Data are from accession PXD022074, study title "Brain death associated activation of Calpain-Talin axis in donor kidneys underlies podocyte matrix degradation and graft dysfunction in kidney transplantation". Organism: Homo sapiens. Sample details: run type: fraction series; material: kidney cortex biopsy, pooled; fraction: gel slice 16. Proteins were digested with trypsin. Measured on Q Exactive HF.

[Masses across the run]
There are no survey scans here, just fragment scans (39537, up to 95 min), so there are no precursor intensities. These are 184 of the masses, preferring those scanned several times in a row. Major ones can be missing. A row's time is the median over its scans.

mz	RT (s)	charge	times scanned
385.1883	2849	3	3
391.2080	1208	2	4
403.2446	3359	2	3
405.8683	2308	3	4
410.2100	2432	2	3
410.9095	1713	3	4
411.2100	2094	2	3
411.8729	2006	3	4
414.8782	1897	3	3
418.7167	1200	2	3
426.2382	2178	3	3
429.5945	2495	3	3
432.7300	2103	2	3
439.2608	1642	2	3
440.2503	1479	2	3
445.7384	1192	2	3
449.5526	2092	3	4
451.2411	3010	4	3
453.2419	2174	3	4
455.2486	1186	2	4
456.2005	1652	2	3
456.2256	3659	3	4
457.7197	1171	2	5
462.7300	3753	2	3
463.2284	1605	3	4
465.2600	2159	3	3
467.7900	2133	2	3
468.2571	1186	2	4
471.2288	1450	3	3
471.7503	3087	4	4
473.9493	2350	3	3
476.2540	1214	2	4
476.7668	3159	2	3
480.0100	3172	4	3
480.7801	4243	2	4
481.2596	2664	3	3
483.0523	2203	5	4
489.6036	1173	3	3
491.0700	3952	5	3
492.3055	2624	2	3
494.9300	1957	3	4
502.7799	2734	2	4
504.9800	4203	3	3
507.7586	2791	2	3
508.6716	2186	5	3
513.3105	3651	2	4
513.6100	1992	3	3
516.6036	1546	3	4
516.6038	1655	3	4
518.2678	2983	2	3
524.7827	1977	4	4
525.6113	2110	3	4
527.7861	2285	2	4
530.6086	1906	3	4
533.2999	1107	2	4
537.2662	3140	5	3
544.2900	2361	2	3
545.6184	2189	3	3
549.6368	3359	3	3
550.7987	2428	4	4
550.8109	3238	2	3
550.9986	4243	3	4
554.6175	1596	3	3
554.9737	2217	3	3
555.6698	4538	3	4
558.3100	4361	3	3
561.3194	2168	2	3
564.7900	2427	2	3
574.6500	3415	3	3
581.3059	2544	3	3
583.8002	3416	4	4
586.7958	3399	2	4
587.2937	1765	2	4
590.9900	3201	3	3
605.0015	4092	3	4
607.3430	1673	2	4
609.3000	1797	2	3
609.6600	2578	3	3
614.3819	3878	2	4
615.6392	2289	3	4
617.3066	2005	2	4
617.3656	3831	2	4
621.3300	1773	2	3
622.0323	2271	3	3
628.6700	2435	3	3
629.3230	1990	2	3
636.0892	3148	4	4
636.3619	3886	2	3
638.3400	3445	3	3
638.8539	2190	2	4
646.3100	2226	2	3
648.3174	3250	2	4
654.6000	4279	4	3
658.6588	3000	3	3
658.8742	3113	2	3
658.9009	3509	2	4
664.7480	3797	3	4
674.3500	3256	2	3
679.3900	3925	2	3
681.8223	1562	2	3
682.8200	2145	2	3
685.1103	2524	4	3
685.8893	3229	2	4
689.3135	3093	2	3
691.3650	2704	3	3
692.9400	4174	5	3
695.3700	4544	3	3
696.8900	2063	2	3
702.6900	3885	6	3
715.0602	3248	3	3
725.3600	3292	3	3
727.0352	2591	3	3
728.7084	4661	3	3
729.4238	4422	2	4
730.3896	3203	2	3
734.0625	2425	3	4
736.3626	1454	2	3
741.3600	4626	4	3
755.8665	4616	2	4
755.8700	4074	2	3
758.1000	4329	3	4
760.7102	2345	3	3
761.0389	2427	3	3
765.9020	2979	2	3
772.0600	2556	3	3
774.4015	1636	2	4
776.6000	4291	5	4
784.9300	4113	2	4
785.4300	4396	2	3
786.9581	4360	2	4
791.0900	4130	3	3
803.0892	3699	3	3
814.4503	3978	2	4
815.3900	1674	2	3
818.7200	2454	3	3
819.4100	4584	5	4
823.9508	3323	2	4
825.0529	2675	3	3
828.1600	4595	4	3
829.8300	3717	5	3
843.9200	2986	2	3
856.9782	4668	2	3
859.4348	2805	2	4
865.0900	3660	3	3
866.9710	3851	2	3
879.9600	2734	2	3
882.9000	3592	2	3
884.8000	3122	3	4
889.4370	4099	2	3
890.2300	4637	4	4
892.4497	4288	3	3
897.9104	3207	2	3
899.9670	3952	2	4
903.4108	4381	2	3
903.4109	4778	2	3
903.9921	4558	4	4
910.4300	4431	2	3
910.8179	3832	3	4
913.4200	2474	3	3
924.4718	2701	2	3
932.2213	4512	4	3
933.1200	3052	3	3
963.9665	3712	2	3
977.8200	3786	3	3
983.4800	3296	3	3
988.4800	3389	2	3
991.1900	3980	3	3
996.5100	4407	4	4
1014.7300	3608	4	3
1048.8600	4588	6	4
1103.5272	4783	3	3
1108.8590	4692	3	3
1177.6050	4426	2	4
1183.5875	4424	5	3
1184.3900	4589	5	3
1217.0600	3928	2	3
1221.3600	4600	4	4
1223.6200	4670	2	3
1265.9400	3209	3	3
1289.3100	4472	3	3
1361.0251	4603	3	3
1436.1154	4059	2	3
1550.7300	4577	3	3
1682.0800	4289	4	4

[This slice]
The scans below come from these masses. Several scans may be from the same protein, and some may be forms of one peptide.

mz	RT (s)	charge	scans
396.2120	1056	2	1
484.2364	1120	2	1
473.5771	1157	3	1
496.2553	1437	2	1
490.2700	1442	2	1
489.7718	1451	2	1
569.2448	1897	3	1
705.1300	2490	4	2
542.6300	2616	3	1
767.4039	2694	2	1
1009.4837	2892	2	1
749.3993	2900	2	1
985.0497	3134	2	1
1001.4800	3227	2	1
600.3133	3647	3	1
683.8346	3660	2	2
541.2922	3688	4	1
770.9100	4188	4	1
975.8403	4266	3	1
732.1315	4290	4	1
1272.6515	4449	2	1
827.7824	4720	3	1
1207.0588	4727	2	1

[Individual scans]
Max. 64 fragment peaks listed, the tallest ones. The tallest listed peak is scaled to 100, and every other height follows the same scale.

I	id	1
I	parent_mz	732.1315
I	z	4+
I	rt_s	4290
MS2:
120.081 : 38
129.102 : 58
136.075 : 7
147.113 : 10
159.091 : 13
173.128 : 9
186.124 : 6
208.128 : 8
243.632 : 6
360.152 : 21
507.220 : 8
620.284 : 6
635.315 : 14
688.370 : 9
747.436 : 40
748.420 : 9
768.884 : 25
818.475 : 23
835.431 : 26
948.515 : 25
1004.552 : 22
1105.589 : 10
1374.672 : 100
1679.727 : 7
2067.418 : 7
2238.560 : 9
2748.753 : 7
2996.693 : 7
First choice: SLKPFDFILDNVGGSTETWAPDFLKK
Probability correct: 0.90
Runners-up: none found
Protein: NAD(P)H oxidoreductase RTN4IP1, mitochondrial (RTN4IP1, Q8WWV3)
Peak identities: 147.113 is y1, 747.436 is y6, 818.475 is y7, 1004.552 is y8, 1105.589 is y9, 768.884 is y14(2+), 688.370 is b6, 835.431 is b7, 948.515 is b8, 129.102 is y1-H2O, 173.128 is a2, 360.152 is int. PFD, 507.220 is int. PFDF, 120.081 is imm(F), 159.091 is imm(W)

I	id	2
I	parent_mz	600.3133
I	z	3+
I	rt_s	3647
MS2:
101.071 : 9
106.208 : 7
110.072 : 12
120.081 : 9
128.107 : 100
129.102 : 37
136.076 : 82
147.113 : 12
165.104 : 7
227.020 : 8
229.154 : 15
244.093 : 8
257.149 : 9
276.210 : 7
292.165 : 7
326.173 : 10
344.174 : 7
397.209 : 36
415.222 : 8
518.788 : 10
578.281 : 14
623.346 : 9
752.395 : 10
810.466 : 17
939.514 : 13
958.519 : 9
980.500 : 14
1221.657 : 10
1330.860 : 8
First choice: (+42.01)-ITSAYLQDIENAYKK
Probability correct: 0.90
Runners-up: none found
Protein: NADH dehydrogenase [ubiquinone] 1 alpha subcomplex subunit 10, mitochondrial (NDUFA10, O95299)
Peak identities: 147.113 is y1, 623.346 is y5, 752.395 is y6, 980.500 is y8, 1221.657 is y10, 257.149 is b2, 415.222 is b4, 578.281 is b5, 129.102 is y1-H2O, 326.173 is b3-H2O, 397.209 is b4-H2O, 128.107 is a1, 229.154 is a2, 244.093 is int. QD, 292.165 is int. YK, 101.071 is imm(Q), 136.076 is imm(Y)

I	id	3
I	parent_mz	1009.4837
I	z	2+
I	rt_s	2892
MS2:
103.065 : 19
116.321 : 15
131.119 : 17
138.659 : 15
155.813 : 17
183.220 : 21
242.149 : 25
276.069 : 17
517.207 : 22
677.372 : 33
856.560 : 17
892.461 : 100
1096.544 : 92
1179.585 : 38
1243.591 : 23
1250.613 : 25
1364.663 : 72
First choice: LQQGYNAM(+15.99)GFSQGGQFLR
Probability correct: 0.90
Runners-up: none found
Protein: Palmitoyl-protein thioesterase 1 (PPT1, P50897)
Peak identities: 677.372 is y6, 892.461 is y8, 1096.544 is y10, 1243.591 is y11, 242.149 is b2, 1179.585 is y11-CH4SO, 1364.663 is y13-CH4SO

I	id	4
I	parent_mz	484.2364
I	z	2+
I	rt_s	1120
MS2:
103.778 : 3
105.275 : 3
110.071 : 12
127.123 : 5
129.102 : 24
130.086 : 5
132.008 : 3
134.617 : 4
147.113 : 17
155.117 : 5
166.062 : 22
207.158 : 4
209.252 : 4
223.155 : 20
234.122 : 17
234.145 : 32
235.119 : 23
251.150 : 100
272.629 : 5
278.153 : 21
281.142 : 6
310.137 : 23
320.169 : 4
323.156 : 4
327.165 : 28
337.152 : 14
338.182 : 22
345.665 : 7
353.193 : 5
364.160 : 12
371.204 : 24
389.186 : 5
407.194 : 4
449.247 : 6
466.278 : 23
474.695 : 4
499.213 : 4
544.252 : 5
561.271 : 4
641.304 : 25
First choice: (+26.02)-KGDPHEMK
Probability correct: 0.90
Runners-up: none found
Protein: NADH dehydrogenase [ubiquinone] 1 alpha subcomplex subunit 10, mitochondrial (NDUFA10, O95299)
Peak identities: 147.113 is y1, 278.153 is y2, 407.194 is y3, 544.252 is y4, 272.629 is y4(2+), 641.304 is y5, 155.117 is b1, 327.165 is b3, 561.271 is b5, 281.142 is b5(2+), 345.665 is b6(2+), 129.102 is y1-H2O, 130.086 is y1-NH3, 389.186 is y3-H2O, 310.137 is b3-NH3, 337.152 is b6-NH3(2+), 127.123 is a1, 364.160 is int. PHE, 110.071 is imm(H)

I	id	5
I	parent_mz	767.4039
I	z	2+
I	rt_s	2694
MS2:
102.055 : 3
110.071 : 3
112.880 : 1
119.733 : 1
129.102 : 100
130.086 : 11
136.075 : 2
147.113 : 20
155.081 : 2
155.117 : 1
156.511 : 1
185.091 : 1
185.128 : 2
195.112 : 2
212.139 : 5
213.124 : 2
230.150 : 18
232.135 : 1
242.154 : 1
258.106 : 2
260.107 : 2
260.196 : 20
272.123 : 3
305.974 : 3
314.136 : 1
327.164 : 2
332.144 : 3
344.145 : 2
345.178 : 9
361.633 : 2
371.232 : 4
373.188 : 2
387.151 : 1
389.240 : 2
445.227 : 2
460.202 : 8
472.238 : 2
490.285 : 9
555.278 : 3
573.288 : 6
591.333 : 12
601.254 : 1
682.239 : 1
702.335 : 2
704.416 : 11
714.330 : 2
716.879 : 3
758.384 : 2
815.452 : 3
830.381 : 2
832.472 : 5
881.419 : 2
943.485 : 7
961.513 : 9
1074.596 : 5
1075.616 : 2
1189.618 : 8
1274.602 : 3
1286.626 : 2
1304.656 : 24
First choice: TKDDLEQLTTEIK
Probability correct: 0.99
Runners-up: none found
Protein: Syntaxin-3 (STX3, Q13277)
Peak identities: 147.113 is y1, 260.196 is y2, 389.240 is y3, 490.285 is y4, 591.333 is y5, 704.416 is y6, 832.472 is y7, 961.513 is y8, 1074.596 is y9, 1189.618 is y10, 1304.656 is y11, 716.879 is y12(2+), 230.150 is b2, 345.178 is b3, 460.202 is b4, 573.288 is b5, 702.335 is b6, 830.381 is b7, 943.485 is b8, 472.238 is b8(2+), 1274.602 is b11, 129.102 is y1-H2O, 130.086 is y1-NH3, 371.232 is y3-H2O, 815.452 is y7-NH3, 1286.626 is y11-H2O, 212.139 is b2-H2O, 213.124 is b2-NH3, 327.164 is b3-H2O, 555.278 is b5-H2O, 758.384 is p-H2O(2+), 258.106 is int. EQ, 314.136 is int. TTE-H2O, 332.144 is int. TTE, 344.145 is int. DDL, 445.227 is int. LTTE, 102.055 is imm(E)

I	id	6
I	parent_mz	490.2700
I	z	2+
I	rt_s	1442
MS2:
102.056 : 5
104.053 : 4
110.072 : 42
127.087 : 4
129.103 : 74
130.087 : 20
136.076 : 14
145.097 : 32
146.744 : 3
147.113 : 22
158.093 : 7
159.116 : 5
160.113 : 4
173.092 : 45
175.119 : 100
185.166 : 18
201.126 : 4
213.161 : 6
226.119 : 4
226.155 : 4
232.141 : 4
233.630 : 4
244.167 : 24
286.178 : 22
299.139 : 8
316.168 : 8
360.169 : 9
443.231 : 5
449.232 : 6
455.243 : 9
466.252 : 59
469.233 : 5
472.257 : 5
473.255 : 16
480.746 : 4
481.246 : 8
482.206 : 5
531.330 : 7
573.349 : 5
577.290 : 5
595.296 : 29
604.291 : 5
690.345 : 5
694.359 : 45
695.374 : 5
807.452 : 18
First choice: TALVEPHGR
Probability correct: 0.99
Runners-up: none found
Protein: Serine hydroxymethyltransferase, cytosolic (SHMT1, P34896)
Peak identities: 175.119 is y1, 232.141 is y2, 466.252 is y4, 233.630 is y4(2+), 595.296 is y5, 694.359 is y6, 807.452 is y7, 173.092 is b2, 286.178 is b3, 158.093 is y1-NH3, 577.290 is y5-H2O, 145.097 is a2, 185.166 is int. LV-CO, 213.161 is int. LV, 102.056 is imm(E), 110.072 is imm(H)

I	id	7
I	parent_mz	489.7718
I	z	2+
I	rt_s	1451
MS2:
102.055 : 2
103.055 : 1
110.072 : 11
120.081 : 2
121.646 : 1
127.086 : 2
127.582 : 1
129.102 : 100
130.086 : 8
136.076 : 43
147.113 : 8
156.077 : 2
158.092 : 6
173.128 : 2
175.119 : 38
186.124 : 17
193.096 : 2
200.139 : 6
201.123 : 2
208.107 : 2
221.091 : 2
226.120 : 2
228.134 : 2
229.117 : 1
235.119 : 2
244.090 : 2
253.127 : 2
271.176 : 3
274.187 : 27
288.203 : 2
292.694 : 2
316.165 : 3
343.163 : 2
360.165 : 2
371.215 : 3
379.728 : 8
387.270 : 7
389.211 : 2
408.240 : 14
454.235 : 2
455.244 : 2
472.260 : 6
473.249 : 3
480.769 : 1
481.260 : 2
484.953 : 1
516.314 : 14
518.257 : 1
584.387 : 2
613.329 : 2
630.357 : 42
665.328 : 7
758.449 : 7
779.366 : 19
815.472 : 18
First choice: YGKNEVLR
Probability correct: 0.99
Runners-up: none found
Protein: NAD(P)H oxidoreductase RTN4IP1, mitochondrial (RTN4IP1, Q8WWV3)
Peak identities: 175.119 is y1, 288.203 is y2, 387.270 is y3, 516.314 is y4, 630.357 is y5, 758.449 is y6, 379.728 is y6(2+), 815.472 is y7, 408.240 is y7(2+), 221.091 is b2, 158.092 is y1-NH3, 271.176 is y2-NH3, 613.329 is y5-NH3, 371.215 is y6-NH3(2+), 193.096 is a2, 480.769 is p-H2O(2+), 481.260 is p-NH3(2+), 186.124 is int. GK, 201.123 is int. EV-CO, 229.117 is int. EV, 244.090 is int. NE, 343.163 is int. NEV, 102.055 is imm(E), 136.076 is imm(Y)

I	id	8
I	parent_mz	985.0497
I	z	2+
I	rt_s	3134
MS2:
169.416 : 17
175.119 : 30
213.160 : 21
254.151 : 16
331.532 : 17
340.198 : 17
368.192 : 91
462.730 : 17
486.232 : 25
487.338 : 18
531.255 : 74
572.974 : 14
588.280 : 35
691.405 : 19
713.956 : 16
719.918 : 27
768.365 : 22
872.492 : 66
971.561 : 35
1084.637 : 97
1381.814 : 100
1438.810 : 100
First choice: (+26.02)-LGGNYGPTVLVQQEALKR
Probability correct: 0.90
Runners-up: none found
Protein: Branched-chain-amino-acid aminotransferase, mitochondrial (BCAT2, O15382)
Peak identities: 175.119 is y1, 487.338 is y4, 872.492 is y7, 971.561 is y8, 1084.637 is y9, 1381.814 is y12, 691.405 is y12(2+), 1438.810 is y13, 719.918 is y13(2+), 254.151 is b3, 368.192 is b4, 531.255 is b5, 588.280 is b6, 768.365 is b8-H2O, 340.198 is a4, 213.160 is int. VL

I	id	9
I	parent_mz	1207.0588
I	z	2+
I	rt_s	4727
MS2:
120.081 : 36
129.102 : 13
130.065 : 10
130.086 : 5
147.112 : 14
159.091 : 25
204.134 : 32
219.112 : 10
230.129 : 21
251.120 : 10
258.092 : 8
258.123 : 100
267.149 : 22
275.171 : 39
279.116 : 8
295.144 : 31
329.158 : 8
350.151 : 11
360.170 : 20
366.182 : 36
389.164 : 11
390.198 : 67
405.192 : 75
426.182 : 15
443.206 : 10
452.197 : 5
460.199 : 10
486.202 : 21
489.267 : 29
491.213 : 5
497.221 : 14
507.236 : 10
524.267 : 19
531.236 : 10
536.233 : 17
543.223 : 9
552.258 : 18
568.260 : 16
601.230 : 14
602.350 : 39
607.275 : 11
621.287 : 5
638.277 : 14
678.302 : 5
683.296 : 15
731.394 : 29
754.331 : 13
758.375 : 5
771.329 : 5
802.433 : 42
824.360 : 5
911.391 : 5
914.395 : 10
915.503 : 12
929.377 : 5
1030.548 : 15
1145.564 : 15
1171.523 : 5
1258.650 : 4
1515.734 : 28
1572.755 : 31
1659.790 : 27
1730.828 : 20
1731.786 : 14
First choice: WAFFMASGPC(+57.02)LDDIAELVDAGK
Probability correct: 0.99
Runners-up: none found
Protein: NAD(P)H oxidoreductase RTN4IP1, mitochondrial (RTN4IP1, Q8WWV3)
Peak identities: 147.112 is y1, 204.134 is y2, 275.171 is y3, 390.198 is y4, 489.267 is y5, 602.350 is y6, 731.394 is y7, 802.433 is y8, 915.503 is y9, 1030.548 is y10, 1145.564 is y11, 1258.650 is y12, 1515.734 is y14, 758.375 is y14(2+), 1572.755 is y15, 1659.790 is y16, 1730.828 is y17, 258.123 is b2, 405.192 is b3, 552.258 is b4, 683.296 is b5, 754.331 is b6, 129.102 is y1-H2O, 130.086 is y1-NH3, 230.129 is a2, 524.267 is a4, 219.112 is int. AF, 251.120 is int. FM-CO, 258.092 is int. PC(+57.02), 267.149 is int. FF-CO, 279.116 is int. FM, 295.144 is int. FF, 350.151 is int. FMA, 366.182 is int. AFF, 426.182 is int. FFM, 486.202 is int. PC(+57.02)LD, 497.221 is int. AFFM, 601.230 is int. PC(+57.02)LDD, 120.081 is imm(F), 159.091 is imm(W)

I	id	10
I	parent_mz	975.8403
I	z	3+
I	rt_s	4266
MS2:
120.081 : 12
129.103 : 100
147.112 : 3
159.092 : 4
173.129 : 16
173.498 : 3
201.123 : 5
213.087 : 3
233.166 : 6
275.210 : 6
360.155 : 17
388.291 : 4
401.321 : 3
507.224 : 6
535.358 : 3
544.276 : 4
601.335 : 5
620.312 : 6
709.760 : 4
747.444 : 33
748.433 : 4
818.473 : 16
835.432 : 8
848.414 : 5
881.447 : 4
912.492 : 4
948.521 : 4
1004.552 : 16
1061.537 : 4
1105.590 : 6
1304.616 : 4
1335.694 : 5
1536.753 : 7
Same neutral mass as scan 1, in a different charge state and at about the same time. The peaks in common include scan 1's b7, b8, y1, y6, y7, y8 and y9.
First choice: SLKPFDFILDNVGGSTETWAPDFLKK
Probability correct: 0.99
Runners-up: none found
Protein: NAD(P)H oxidoreductase RTN4IP1, mitochondrial (RTN4IP1, Q8WWV3)
Peak identities: 147.112 is y1, 275.210 is y2, 388.291 is y3, 535.358 is y4, 747.444 is y6, 818.473 is y7, 1004.552 is y8, 1105.590 is y9, 1335.694 is y11, 1536.753 is y14, 201.123 is b2, 835.432 is b7, 948.521 is b8, 129.103 is y1-H2O, 173.129 is a2, 213.087 is int. PD, 360.155 is int. PFD, 507.224 is int. PFDF, 601.335 is int. PDFLK, 120.081 is imm(F), 159.092 is imm(W)

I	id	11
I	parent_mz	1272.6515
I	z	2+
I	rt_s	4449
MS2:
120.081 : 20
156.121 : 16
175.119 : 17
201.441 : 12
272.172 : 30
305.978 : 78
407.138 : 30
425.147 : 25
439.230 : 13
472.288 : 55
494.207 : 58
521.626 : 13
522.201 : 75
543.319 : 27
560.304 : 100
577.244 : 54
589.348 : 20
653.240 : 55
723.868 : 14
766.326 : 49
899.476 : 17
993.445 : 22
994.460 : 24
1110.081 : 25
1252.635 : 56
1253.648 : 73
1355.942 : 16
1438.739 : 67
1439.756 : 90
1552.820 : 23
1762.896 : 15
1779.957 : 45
First choice: C(+39.99)PSPPMINLISVGGQHQGVFGLPR
Probability correct: 0.35
Runners-up: none found
Protein: Palmitoyl-protein thioesterase 1 (PPT1, P50897), if the peptide is right
Peak identities: 175.119 is y1, 272.172 is y2, 589.348 is y5, 1252.635 is y12, 1438.739 is y14, 425.147 is b4, 522.201 is b5, 653.240 is b6, 766.326 is b7, 993.445 is b9, 407.138 is b4-H2O, 494.207 is a5, 120.081 is imm(F), 1253.648 is y12 M+1

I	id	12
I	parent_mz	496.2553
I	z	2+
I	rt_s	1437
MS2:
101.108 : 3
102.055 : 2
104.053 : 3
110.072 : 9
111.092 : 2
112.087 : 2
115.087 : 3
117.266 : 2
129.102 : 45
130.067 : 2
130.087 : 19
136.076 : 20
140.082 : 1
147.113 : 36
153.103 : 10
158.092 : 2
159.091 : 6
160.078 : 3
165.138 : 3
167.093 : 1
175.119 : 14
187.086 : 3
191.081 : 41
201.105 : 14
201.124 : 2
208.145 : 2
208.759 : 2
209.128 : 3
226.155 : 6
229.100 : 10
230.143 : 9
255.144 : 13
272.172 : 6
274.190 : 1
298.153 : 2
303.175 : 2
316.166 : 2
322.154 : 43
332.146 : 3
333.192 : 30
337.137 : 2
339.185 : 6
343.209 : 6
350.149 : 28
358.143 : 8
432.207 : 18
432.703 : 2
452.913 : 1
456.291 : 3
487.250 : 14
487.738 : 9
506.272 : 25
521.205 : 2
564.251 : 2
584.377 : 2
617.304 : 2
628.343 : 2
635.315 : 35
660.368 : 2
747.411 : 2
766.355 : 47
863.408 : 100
First choice: KPMEYAPR
Probability correct: 0.99
Runners-up: none found
Protein: Clarin-3 (CLRN3, Q8NCR9)
Peak identities: 175.119 is y1, 272.172 is y2, 343.209 is y3, 506.272 is y4, 635.315 is y5, 766.355 is y6, 863.408 is y7, 432.207 is y7(2+), 226.155 is b2, 158.092 is y1-NH3, 255.144 is y2-NH3, 617.304 is y5-H2O, 208.145 is b2-H2O, 209.128 is b2-NH3, 339.185 is b3-H2O, 101.108 is a1, 487.250 is p-H2O(2+), 487.738 is p-NH3(2+), 201.105 is int. PM-CO, 229.100 is int. PM, 358.143 is int. PME, 521.205 is int. PMEY, 102.055 is imm(E), 104.053 is imm(M), 112.087 is imm(R-NH3), 136.076 is imm(Y)

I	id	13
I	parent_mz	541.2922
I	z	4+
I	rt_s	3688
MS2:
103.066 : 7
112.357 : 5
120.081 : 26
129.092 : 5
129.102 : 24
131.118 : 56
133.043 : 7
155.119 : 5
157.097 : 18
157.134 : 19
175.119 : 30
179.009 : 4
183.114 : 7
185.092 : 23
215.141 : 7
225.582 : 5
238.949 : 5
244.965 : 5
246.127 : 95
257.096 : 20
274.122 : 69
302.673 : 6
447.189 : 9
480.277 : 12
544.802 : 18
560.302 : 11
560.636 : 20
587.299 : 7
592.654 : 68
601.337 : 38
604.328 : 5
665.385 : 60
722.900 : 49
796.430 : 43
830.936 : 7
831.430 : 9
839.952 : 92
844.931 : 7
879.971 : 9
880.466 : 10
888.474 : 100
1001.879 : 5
First choice: LC(+57.02)LPSFDKLELLEC(+57.02)IRR
Probability correct: 0.99
Runners-up: none found
Protein: Branched-chain-amino-acid aminotransferase, mitochondrial (BCAT2, O15382)
Peak identities: 175.119 is y1, 604.328 is y4, 302.673 is y4(2+), 480.277 is y7(2+), 544.802 is y8(2+), 601.337 is y9(2+), 665.385 is y10(2+), 722.900 is y11(2+), 796.430 is y12(2+), 839.952 is y13(2+), 560.302 is y13(3+), 888.474 is y14(2+), 592.654 is y14(3+), 274.122 is b2, 587.299 is y4-NH3, 830.936 is y13-H2O(2+), 831.430 is y13-NH3(2+), 879.971 is y14-NH3(2+), 246.127 is a2, 157.097 is int. PS-CO, 185.092 is int. PS, 447.189 is int. PSFD, 120.081 is imm(F), 133.043 is imm(C(cam)), 560.636 is y13(3+) M+1, 880.466 is y14-NH3(2+) M+1

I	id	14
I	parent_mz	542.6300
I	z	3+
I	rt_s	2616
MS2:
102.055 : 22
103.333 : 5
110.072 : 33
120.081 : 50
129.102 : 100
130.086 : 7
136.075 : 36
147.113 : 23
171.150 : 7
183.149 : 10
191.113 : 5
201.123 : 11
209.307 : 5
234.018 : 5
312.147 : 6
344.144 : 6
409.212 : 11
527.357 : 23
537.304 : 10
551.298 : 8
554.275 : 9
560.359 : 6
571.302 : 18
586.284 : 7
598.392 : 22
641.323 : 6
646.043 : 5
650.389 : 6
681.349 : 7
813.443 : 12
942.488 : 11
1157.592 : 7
First choice: KVVEDIEYLKFDK
Probability correct: 0.99
Runners-up: none found
Protein: NADH dehydrogenase [ubiquinone] 1 alpha subcomplex subunit 10, mitochondrial (NDUFA10, O95299)
Peak identities: 147.113 is y1, 409.212 is y3, 537.304 is y4, 650.389 is y5, 942.488 is y7, 571.302 is b5, 813.443 is b7, 129.102 is y1-H2O, 130.086 is y1-NH3, 641.323 is y10-H2O(2+), 554.275 is b5-NH3, 344.144 is int. VED, 102.055 is imm(E), 120.081 is imm(F), 136.075 is imm(Y)

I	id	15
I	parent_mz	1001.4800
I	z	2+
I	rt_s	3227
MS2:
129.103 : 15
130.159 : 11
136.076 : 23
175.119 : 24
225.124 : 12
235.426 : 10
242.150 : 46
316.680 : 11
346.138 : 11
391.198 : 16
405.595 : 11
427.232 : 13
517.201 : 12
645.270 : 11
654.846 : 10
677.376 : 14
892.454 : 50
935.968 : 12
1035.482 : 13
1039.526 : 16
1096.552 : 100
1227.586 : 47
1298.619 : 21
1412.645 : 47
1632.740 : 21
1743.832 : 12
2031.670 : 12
Compared with scan 3, the neutral mass is about 16.01 Da lighter. The peaks in common include scan 3's b2, y6, y8 and y10. Shifted by that mass: scan 3's y11 to 1227.586.
First choice: LQQGYNAMGFSQGGQFLR
Probability correct: 0.99
Runners-up: none found
Protein: Palmitoyl-protein thioesterase 1 (PPT1, P50897)
Peak identities: 175.119 is y1, 677.376 is y6, 892.454 is y8, 1039.526 is y9, 1096.552 is y10, 1227.586 is y11, 1298.619 is y12, 1632.740 is y15, 242.150 is b2, 427.232 is b4, 225.124 is b2-NH3, 136.076 is imm(Y)

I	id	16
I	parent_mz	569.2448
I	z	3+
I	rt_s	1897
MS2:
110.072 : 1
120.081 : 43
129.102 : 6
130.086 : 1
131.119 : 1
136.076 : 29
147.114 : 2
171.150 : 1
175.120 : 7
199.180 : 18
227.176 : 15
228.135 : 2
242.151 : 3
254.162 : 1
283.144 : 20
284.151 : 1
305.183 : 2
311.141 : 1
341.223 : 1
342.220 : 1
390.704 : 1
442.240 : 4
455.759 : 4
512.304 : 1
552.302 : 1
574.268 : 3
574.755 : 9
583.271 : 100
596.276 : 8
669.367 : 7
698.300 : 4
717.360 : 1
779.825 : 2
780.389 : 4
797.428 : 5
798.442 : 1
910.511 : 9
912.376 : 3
First choice: FYDDPRSNDGNSYR
Probability correct: 0.90
Runners-up: none found
Protein: NADH dehydrogenase [ubiquinone] 1 alpha subcomplex subunit 10, mitochondrial (NDUFA10, O95299)
Peak identities: 175.120 is y1, 596.276 is y5, 912.376 is y8, 583.271 is y10(2+), 698.300 is y12(2+), 779.825 is y13(2+), 311.141 is b2, 574.268 is y10-H2O(2+), 574.755 is y10-NH3(2+), 283.144 is a2, 254.162 is int. PR, 120.081 is imm(F), 136.076 is imm(Y)

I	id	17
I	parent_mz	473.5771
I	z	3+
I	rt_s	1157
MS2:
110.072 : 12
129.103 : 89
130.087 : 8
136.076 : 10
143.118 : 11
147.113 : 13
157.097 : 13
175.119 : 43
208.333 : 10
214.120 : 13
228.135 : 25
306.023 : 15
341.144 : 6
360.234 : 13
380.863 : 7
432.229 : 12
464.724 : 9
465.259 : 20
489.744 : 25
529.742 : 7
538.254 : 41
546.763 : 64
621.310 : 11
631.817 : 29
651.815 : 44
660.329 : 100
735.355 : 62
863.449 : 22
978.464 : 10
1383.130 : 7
First choice: VGGLNDKNC(+57.02)TGKR
Probability correct: 0.99
Runners-up: none found
Protein: NAD(P)H oxidoreductase RTN4IP1, mitochondrial (RTN4IP1, Q8WWV3)
Peak identities: 175.119 is y1, 360.234 is y3, 621.310 is y5, 735.355 is y6, 863.449 is y7, 432.229 is y7(2+), 978.464 is y8, 489.744 is y8(2+), 546.763 is y9(2+), 631.817 is y11(2+), 660.329 is y12(2+), 157.097 is b2, 214.120 is b3, 651.815 is y12-NH3(2+), 538.254 is b6-H2O, 129.103 is a2, 228.135 is int. LN

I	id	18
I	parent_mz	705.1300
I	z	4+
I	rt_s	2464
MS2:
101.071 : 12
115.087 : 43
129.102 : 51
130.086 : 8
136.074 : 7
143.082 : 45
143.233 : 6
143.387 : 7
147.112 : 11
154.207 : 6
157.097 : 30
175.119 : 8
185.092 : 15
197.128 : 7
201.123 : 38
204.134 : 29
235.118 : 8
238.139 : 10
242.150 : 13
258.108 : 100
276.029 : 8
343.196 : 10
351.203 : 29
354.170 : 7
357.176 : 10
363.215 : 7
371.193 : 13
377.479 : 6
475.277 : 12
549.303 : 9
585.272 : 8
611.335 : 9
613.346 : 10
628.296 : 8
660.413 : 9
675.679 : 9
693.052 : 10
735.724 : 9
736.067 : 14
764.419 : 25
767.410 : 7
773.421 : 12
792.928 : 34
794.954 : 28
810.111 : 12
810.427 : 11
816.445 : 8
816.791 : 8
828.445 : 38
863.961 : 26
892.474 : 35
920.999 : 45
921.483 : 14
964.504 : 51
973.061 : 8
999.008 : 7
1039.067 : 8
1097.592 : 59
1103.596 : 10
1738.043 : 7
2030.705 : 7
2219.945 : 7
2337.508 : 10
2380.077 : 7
First choice: AADLQLEMTQ(+0.98)KPHKKPGPGEPLVFGK
Probability correct: 0.35
Runners-up: AADLQLEMTQKPHKKPGPGEPLVFGK as its M+1 isotope (prob. 0.15); AADLQ(+0.98)LEMTQKPHKKPGPGEPLVFGK (prob. 0.05)
Protein: Branched-chain-amino-acid aminotransferase, mitochondrial (BCAT2, O15382), if the peptide is right
Peak identities for the leading candidate: 147.112 is y1, 204.134 is y2, 351.203 is y3, 660.413 is y6, 1097.592 is y11, 549.303 is y11(2+), 613.346 is y12(2+), 1039.067 is y19(2+), 693.052 is y19(3+), 1103.596 is y20(2+), 736.067 is y20(3+), 816.445 is y22(3+), 892.474 is y24(3+), 143.082 is b2, 258.108 is b3, 371.193 is b4, 129.102 is y1-H2O, 130.086 is y1-NH3, 115.087 is a2, 343.196 is a4, 235.118 is int. PH, 242.150 is int. LQ, 357.176 is int. DLQ, 363.215 is int. KPH, 101.071 is imm(Q)

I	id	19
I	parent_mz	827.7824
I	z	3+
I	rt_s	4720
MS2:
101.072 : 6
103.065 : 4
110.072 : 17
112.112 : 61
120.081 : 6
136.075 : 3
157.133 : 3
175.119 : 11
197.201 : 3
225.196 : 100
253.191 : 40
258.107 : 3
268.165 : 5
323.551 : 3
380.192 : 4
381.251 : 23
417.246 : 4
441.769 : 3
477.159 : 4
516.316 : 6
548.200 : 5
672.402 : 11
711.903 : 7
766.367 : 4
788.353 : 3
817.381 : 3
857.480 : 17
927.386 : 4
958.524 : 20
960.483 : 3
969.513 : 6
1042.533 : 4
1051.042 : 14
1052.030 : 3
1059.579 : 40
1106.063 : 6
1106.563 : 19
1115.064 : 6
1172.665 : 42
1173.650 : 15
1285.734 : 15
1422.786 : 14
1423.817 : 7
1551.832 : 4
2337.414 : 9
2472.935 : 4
First choice: (+26.02)-LLQYSDALEHLLTTGQGVVLER
Probability correct: 0.80
Runners-up: none found
Protein: NADH dehydrogenase [ubiquinone] 1 alpha subcomplex subunit 10, mitochondrial (NDUFA10, O95299), if the peptide is right
Peak identities: 175.119 is y1, 417.246 is y3, 516.316 is y4, 672.402 is y6, 857.480 is y8, 958.524 is y9, 1059.579 is y10, 1172.665 is y11, 1285.734 is y12, 711.903 is y13(2+), 1551.832 is y14, 969.513 is y18(2+), 1051.042 is y19(2+), 1115.064 is y20(2+), 253.191 is b2, 381.251 is b3, 1422.786 is b12, 1042.533 is y10-NH3, 1106.063 is y20-H2O(2+), 1106.563 is y20-NH3(2+), 112.112 is a1, 225.196 is a2, 380.192 is int. LEH, 101.072 is imm(Q), 110.072 is imm(H), 136.075 is imm(Y)

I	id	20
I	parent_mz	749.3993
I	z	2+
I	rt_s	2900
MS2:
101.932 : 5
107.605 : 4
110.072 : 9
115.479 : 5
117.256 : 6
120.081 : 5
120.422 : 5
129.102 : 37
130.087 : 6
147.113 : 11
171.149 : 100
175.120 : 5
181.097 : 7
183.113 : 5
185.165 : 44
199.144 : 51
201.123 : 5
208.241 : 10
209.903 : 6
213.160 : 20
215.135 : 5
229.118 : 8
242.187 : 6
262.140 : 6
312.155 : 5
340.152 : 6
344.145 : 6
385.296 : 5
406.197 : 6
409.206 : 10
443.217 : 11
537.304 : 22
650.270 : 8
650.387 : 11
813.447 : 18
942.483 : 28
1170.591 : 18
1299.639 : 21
Relative to scan 14, the neutral mass is about 128.08 Da lighter. Shared peaks include that scan's y1, y3, y4, y5 and y7. Moved by the same mass: scan 14's b5 to 443.217 (b4 here).
First choice: VVEDIEYLKFDK
Probability correct: 0.99
Runners-up: none found
Protein: NADH dehydrogenase [ubiquinone] 1 alpha subcomplex subunit 10, mitochondrial (NDUFA10, O95299)
Peak identities: 147.113 is y1, 262.140 is y2, 409.206 is y3, 537.304 is y4, 650.387 is y5, 813.447 is y6, 942.483 is y7, 1170.591 is y9, 1299.639 is y10, 199.144 is b2, 443.217 is b4, 129.102 is y1-H2O, 130.087 is y1-NH3, 171.149 is a2, 201.123 is int. VE-CO, 229.118 is int. VE, 242.187 is int. LK, 344.145 is int. VED, 406.197 is int. IEY, 120.081 is imm(F)

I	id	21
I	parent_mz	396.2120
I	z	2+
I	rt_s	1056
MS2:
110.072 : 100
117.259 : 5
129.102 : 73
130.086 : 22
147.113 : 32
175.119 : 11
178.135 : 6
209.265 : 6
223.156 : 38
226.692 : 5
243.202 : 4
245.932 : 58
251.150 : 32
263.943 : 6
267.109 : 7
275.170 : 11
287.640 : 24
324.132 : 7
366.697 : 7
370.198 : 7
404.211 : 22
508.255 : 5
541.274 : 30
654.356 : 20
First choice: HLHEGAK
Probability correct: 0.99
Runners-up: none found
Protein: Apolipoprotein L1 (APOL1, O14791) (or a close relative)
Peak identities: 147.113 is y1, 275.170 is y3, 404.211 is y4, 541.274 is y5, 654.356 is y6, 251.150 is b2, 287.640 is b5(2+), 129.102 is y1-H2O, 130.086 is y1-NH3, 370.198 is b3-H2O, 223.156 is a2, 267.109 is int. HE, 324.132 is int. HEG, 110.072 is imm(H)

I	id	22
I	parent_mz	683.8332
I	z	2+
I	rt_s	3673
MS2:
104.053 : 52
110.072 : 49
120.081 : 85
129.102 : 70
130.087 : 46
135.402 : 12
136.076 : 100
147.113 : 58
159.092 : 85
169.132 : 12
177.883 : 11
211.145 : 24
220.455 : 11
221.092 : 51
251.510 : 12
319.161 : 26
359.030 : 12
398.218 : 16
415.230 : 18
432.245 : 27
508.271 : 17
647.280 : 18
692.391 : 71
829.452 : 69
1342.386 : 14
First choice: YGMWHFLLGDK
Probability correct: 0.99
Runners-up: none found
Protein: NADH dehydrogenase [ubiquinone] 1 alpha subcomplex subunit 10, mitochondrial (NDUFA10, O95299)
Peak identities: 147.113 is y1, 319.161 is y3, 432.245 is y4, 692.391 is y6, 829.452 is y7, 415.230 is y7(2+), 508.271 is y8(2+), 221.092 is b2, 129.102 is y1-H2O, 130.087 is y1-NH3, 398.218 is int. HFL, 104.053 is imm(M), 110.072 is imm(H), 120.081 is imm(F), 136.076 is imm(Y), 159.092 is imm(W)

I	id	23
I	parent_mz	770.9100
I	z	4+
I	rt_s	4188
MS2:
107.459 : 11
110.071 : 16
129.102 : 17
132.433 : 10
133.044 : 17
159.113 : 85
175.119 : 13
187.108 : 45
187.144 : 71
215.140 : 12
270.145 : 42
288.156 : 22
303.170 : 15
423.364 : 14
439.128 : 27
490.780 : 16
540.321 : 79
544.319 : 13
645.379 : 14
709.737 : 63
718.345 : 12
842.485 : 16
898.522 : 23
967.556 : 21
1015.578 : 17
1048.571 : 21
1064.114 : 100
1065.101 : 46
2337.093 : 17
First choice: SVTIC(+57.02)DYLPPHLVIYIDVPVPEVQRR as its M+2 isotope
Probability correct: 0.90
Runners-up: none found
Protein: NADH dehydrogenase [ubiquinone] 1 alpha subcomplex subunit 10, mitochondrial (NDUFA10, O95299)
Peak identities: 175.119 is y1, 490.780 is y8(2+), 540.321 is y9(2+), 898.522 is y15(2+), 1015.578 is y17(2+), 1064.114 is y18(2+), 709.737 is y18(3+), 187.108 is b2, 288.156 is b3, 645.379 is y11-H2O(2+), 270.145 is b3-H2O, 159.113 is a2, 187.144 is int. TI-CO, 215.140 is int. TI, 439.128 is int. C(+57.02)DY, 110.071 is imm(H), 133.044 is imm(C(cam))

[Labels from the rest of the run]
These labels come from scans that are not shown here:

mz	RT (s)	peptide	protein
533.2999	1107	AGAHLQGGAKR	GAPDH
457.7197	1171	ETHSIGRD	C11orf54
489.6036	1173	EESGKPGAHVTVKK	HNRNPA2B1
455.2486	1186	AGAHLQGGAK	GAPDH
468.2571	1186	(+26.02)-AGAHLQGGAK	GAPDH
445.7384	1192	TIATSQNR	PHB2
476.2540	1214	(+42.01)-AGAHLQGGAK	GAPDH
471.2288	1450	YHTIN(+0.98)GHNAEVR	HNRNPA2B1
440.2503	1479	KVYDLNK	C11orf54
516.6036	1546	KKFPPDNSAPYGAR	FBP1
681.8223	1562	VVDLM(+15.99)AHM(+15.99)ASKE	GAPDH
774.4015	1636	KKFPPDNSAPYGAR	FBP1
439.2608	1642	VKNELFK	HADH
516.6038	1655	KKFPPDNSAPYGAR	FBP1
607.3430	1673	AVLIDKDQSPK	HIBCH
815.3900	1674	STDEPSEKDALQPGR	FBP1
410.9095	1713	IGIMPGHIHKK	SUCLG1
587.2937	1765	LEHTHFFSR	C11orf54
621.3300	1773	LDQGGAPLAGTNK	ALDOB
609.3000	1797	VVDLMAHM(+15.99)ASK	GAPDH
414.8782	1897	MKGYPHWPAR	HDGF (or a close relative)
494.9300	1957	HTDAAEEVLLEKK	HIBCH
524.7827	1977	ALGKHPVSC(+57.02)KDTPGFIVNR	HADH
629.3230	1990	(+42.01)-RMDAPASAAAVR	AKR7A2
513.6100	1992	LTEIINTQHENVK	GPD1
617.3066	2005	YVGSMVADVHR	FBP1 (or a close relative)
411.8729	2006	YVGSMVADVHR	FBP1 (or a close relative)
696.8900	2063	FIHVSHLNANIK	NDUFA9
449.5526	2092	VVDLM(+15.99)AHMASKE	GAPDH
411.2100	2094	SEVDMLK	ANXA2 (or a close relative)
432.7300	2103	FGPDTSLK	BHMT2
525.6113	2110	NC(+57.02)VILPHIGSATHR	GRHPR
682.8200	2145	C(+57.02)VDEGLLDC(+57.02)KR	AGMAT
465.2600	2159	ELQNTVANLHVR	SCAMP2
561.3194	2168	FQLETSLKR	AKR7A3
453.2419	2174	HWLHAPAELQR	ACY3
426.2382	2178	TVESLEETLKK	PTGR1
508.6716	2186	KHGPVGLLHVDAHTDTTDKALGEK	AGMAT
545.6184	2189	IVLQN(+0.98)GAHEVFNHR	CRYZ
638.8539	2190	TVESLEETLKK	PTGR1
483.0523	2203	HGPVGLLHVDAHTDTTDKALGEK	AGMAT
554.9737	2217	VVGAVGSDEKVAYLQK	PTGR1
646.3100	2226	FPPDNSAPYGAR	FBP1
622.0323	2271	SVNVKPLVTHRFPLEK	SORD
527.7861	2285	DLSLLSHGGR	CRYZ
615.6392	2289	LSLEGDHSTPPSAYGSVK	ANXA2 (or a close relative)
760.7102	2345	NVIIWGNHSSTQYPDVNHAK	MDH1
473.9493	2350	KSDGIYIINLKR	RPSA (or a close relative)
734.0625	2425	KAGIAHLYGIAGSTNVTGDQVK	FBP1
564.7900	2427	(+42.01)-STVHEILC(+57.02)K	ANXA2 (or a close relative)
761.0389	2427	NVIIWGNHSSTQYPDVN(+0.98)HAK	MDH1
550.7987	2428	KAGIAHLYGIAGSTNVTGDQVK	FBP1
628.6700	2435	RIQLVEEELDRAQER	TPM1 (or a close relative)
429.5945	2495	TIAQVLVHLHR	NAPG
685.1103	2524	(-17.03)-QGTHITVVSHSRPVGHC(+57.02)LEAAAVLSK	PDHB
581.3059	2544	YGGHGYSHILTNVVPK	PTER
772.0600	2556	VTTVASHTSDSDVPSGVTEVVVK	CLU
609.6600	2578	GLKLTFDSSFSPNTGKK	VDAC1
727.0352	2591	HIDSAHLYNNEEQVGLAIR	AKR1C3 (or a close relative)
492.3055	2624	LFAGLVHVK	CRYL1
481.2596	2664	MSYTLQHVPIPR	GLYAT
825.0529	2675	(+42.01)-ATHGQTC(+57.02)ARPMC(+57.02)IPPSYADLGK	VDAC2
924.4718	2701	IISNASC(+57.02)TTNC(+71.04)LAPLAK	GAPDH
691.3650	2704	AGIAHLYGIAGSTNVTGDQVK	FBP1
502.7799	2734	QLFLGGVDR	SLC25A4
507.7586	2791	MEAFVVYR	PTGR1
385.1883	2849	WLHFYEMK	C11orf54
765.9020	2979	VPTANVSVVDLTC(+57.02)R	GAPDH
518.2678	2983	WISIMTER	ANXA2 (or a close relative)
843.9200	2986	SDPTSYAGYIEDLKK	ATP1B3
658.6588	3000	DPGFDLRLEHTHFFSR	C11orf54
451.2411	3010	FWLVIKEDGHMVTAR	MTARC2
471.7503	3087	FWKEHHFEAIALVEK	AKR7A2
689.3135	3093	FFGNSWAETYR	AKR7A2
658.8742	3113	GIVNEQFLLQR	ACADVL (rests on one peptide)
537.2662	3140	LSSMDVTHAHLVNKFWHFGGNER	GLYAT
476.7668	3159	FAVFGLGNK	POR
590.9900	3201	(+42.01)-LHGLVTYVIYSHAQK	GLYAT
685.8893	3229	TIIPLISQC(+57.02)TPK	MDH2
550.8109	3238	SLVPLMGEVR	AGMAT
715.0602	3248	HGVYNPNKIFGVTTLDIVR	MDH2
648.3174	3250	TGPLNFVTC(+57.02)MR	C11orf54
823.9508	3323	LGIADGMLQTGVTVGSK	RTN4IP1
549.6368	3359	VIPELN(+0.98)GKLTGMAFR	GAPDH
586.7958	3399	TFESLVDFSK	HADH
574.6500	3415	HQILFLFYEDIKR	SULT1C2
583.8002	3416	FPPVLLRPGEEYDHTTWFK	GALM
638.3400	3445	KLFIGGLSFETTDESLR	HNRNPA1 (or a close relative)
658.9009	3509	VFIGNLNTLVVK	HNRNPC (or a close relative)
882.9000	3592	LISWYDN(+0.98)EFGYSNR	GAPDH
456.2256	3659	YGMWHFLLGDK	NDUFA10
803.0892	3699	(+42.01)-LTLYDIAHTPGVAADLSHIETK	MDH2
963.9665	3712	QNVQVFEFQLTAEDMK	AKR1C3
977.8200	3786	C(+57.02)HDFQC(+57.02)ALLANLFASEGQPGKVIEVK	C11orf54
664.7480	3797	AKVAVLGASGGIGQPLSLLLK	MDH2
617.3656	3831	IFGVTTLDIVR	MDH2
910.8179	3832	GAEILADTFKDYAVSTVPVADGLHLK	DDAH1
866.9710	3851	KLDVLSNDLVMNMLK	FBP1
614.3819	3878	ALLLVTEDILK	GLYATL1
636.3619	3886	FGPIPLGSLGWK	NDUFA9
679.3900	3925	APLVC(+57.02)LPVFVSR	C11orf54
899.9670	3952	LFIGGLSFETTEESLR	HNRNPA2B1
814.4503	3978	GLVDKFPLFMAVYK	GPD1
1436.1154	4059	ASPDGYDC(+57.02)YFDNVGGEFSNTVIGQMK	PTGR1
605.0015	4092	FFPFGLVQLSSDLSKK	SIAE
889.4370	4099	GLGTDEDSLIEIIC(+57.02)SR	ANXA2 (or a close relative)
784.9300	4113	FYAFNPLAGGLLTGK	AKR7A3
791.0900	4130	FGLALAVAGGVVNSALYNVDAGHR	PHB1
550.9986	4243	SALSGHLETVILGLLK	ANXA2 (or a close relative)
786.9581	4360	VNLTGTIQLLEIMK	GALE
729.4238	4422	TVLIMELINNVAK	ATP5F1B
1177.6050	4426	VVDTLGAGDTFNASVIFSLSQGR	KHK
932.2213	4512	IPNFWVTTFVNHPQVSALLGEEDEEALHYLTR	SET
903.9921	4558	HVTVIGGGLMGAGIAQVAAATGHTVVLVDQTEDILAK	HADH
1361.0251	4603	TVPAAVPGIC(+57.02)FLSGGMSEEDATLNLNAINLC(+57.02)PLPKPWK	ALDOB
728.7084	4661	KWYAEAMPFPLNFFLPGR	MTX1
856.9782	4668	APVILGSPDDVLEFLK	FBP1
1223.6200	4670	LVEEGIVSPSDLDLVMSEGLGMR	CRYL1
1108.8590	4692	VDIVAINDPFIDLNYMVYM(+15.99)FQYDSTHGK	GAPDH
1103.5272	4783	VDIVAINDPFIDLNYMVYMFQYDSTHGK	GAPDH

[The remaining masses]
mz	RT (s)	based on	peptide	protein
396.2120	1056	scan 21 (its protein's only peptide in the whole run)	HLHEGAK	APOL1 (or a close relative) (rests on one peptide)
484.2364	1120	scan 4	(+26.02)-KGDPHEMK	NDUFA10
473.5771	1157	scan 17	VGGLNDKNC(+57.02)TGKR	RTN4IP1
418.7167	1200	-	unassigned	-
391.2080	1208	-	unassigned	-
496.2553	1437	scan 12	KPMEYAPR	CLRN3
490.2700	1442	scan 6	TALVEPHGR	SHMT1
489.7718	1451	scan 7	YGKNEVLR	RTN4IP1
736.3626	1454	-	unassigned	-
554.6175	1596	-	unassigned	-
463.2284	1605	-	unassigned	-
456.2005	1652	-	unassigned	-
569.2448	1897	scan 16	FYDDPRSNDGNSYR	NDUFA10
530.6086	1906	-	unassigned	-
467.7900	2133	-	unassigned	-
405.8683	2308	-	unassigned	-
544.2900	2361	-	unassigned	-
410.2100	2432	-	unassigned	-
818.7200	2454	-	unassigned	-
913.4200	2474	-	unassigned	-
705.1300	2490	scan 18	AADLQLEMTQ(+0.98)KPHKKPGPGEPLVFGK (only a guess)	BCAT2, if the peptide is right
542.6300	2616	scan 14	KVVEDIEYLKFDK	NDUFA10
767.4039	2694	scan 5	TKDDLEQLTTEIK	STX3
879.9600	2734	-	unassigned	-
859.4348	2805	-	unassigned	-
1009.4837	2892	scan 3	LQQGYNAM(+15.99)GFSQGGQFLR	PPT1
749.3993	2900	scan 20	VVEDIEYLKFDK	NDUFA10
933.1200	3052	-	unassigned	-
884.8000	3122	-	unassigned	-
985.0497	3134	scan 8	(+26.02)-LGGNYGPTVLVQQEALKR	BCAT2
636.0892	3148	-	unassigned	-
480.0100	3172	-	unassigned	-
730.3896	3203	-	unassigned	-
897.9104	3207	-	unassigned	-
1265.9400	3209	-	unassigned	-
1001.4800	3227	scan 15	LQQGYNAMGFSQGGQFLR	PPT1
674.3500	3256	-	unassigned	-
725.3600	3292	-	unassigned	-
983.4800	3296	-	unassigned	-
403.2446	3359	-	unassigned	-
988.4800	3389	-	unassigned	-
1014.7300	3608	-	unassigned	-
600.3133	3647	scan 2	(+42.01)-ITSAYLQDIENAYKK	NDUFA10
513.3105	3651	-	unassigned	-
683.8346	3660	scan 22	YGMWHFLLGDK	NDUFA10
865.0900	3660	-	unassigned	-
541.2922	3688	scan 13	LC(+57.02)LPSFDKLELLEC(+57.02)IRR	BCAT2
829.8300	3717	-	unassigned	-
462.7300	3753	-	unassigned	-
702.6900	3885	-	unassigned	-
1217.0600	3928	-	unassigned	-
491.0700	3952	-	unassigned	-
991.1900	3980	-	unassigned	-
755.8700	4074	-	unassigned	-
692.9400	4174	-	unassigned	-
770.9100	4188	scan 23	SVTIC(+57.02)DYLPPHLVIYIDVPVPEVQRR as its M+2 isotope	NDUFA10
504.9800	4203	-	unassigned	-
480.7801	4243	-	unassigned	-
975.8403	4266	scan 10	SLKPFDFILDNVGGSTETWAPDFLKK	RTN4IP1
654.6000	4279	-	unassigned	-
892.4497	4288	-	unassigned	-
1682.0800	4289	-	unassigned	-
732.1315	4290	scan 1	SLKPFDFILDNVGGSTETWAPDFLKK	RTN4IP1
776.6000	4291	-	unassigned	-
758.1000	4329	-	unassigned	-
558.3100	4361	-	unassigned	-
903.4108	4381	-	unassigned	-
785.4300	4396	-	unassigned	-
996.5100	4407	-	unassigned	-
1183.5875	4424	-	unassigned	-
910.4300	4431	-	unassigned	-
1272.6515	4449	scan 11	C(+39.99)PSPPMINLISVGGQHQGVFGLPR (only a guess)	PPT1, if the peptide is right
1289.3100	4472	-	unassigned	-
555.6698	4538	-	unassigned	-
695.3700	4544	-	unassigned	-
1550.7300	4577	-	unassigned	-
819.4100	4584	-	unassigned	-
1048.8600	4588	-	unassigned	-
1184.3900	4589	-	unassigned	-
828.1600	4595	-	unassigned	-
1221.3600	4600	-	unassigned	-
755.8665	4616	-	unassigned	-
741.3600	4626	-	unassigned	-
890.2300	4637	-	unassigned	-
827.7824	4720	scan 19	(+26.02)-LLQYSDALEHLLTTGQGVVLER (uncertain)	NDUFA10, if the peptide is right
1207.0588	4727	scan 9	WAFFMASGPC(+57.02)LDDIAELVDAGK	RTN4IP1
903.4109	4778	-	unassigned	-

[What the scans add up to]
- Scans 1, 7, 9, 10 and 17: 4 peptides of NAD(P)H oxidoreductase RTN4IP1, mitochondrial (RTN4IP1, Q8WWV3). These scans cover residues 51-58, 195-207, 266-291 and 340-361 of its 396 residues.
- Scans 2, 4, 14, 16, 20, 22 and 23: 7 peptides of NADH dehydrogenase [ubiquinone] 1 alpha subcomplex subunit 10, mitochondrial (NDUFA10, O95299). These scans cover residues 38-48, 117-130, 192-217, 221-243 and 268-280 of its 355 residues. Scan 19 may belong here too.
- Scans 8 and 13: 2 peptides of Branched-chain-amino-acid aminotransferase, mitochondrial (BCAT2, O15382). These scans cover residues 134-150 and 230-247 of its 392 residues. Scan 18 may belong here too.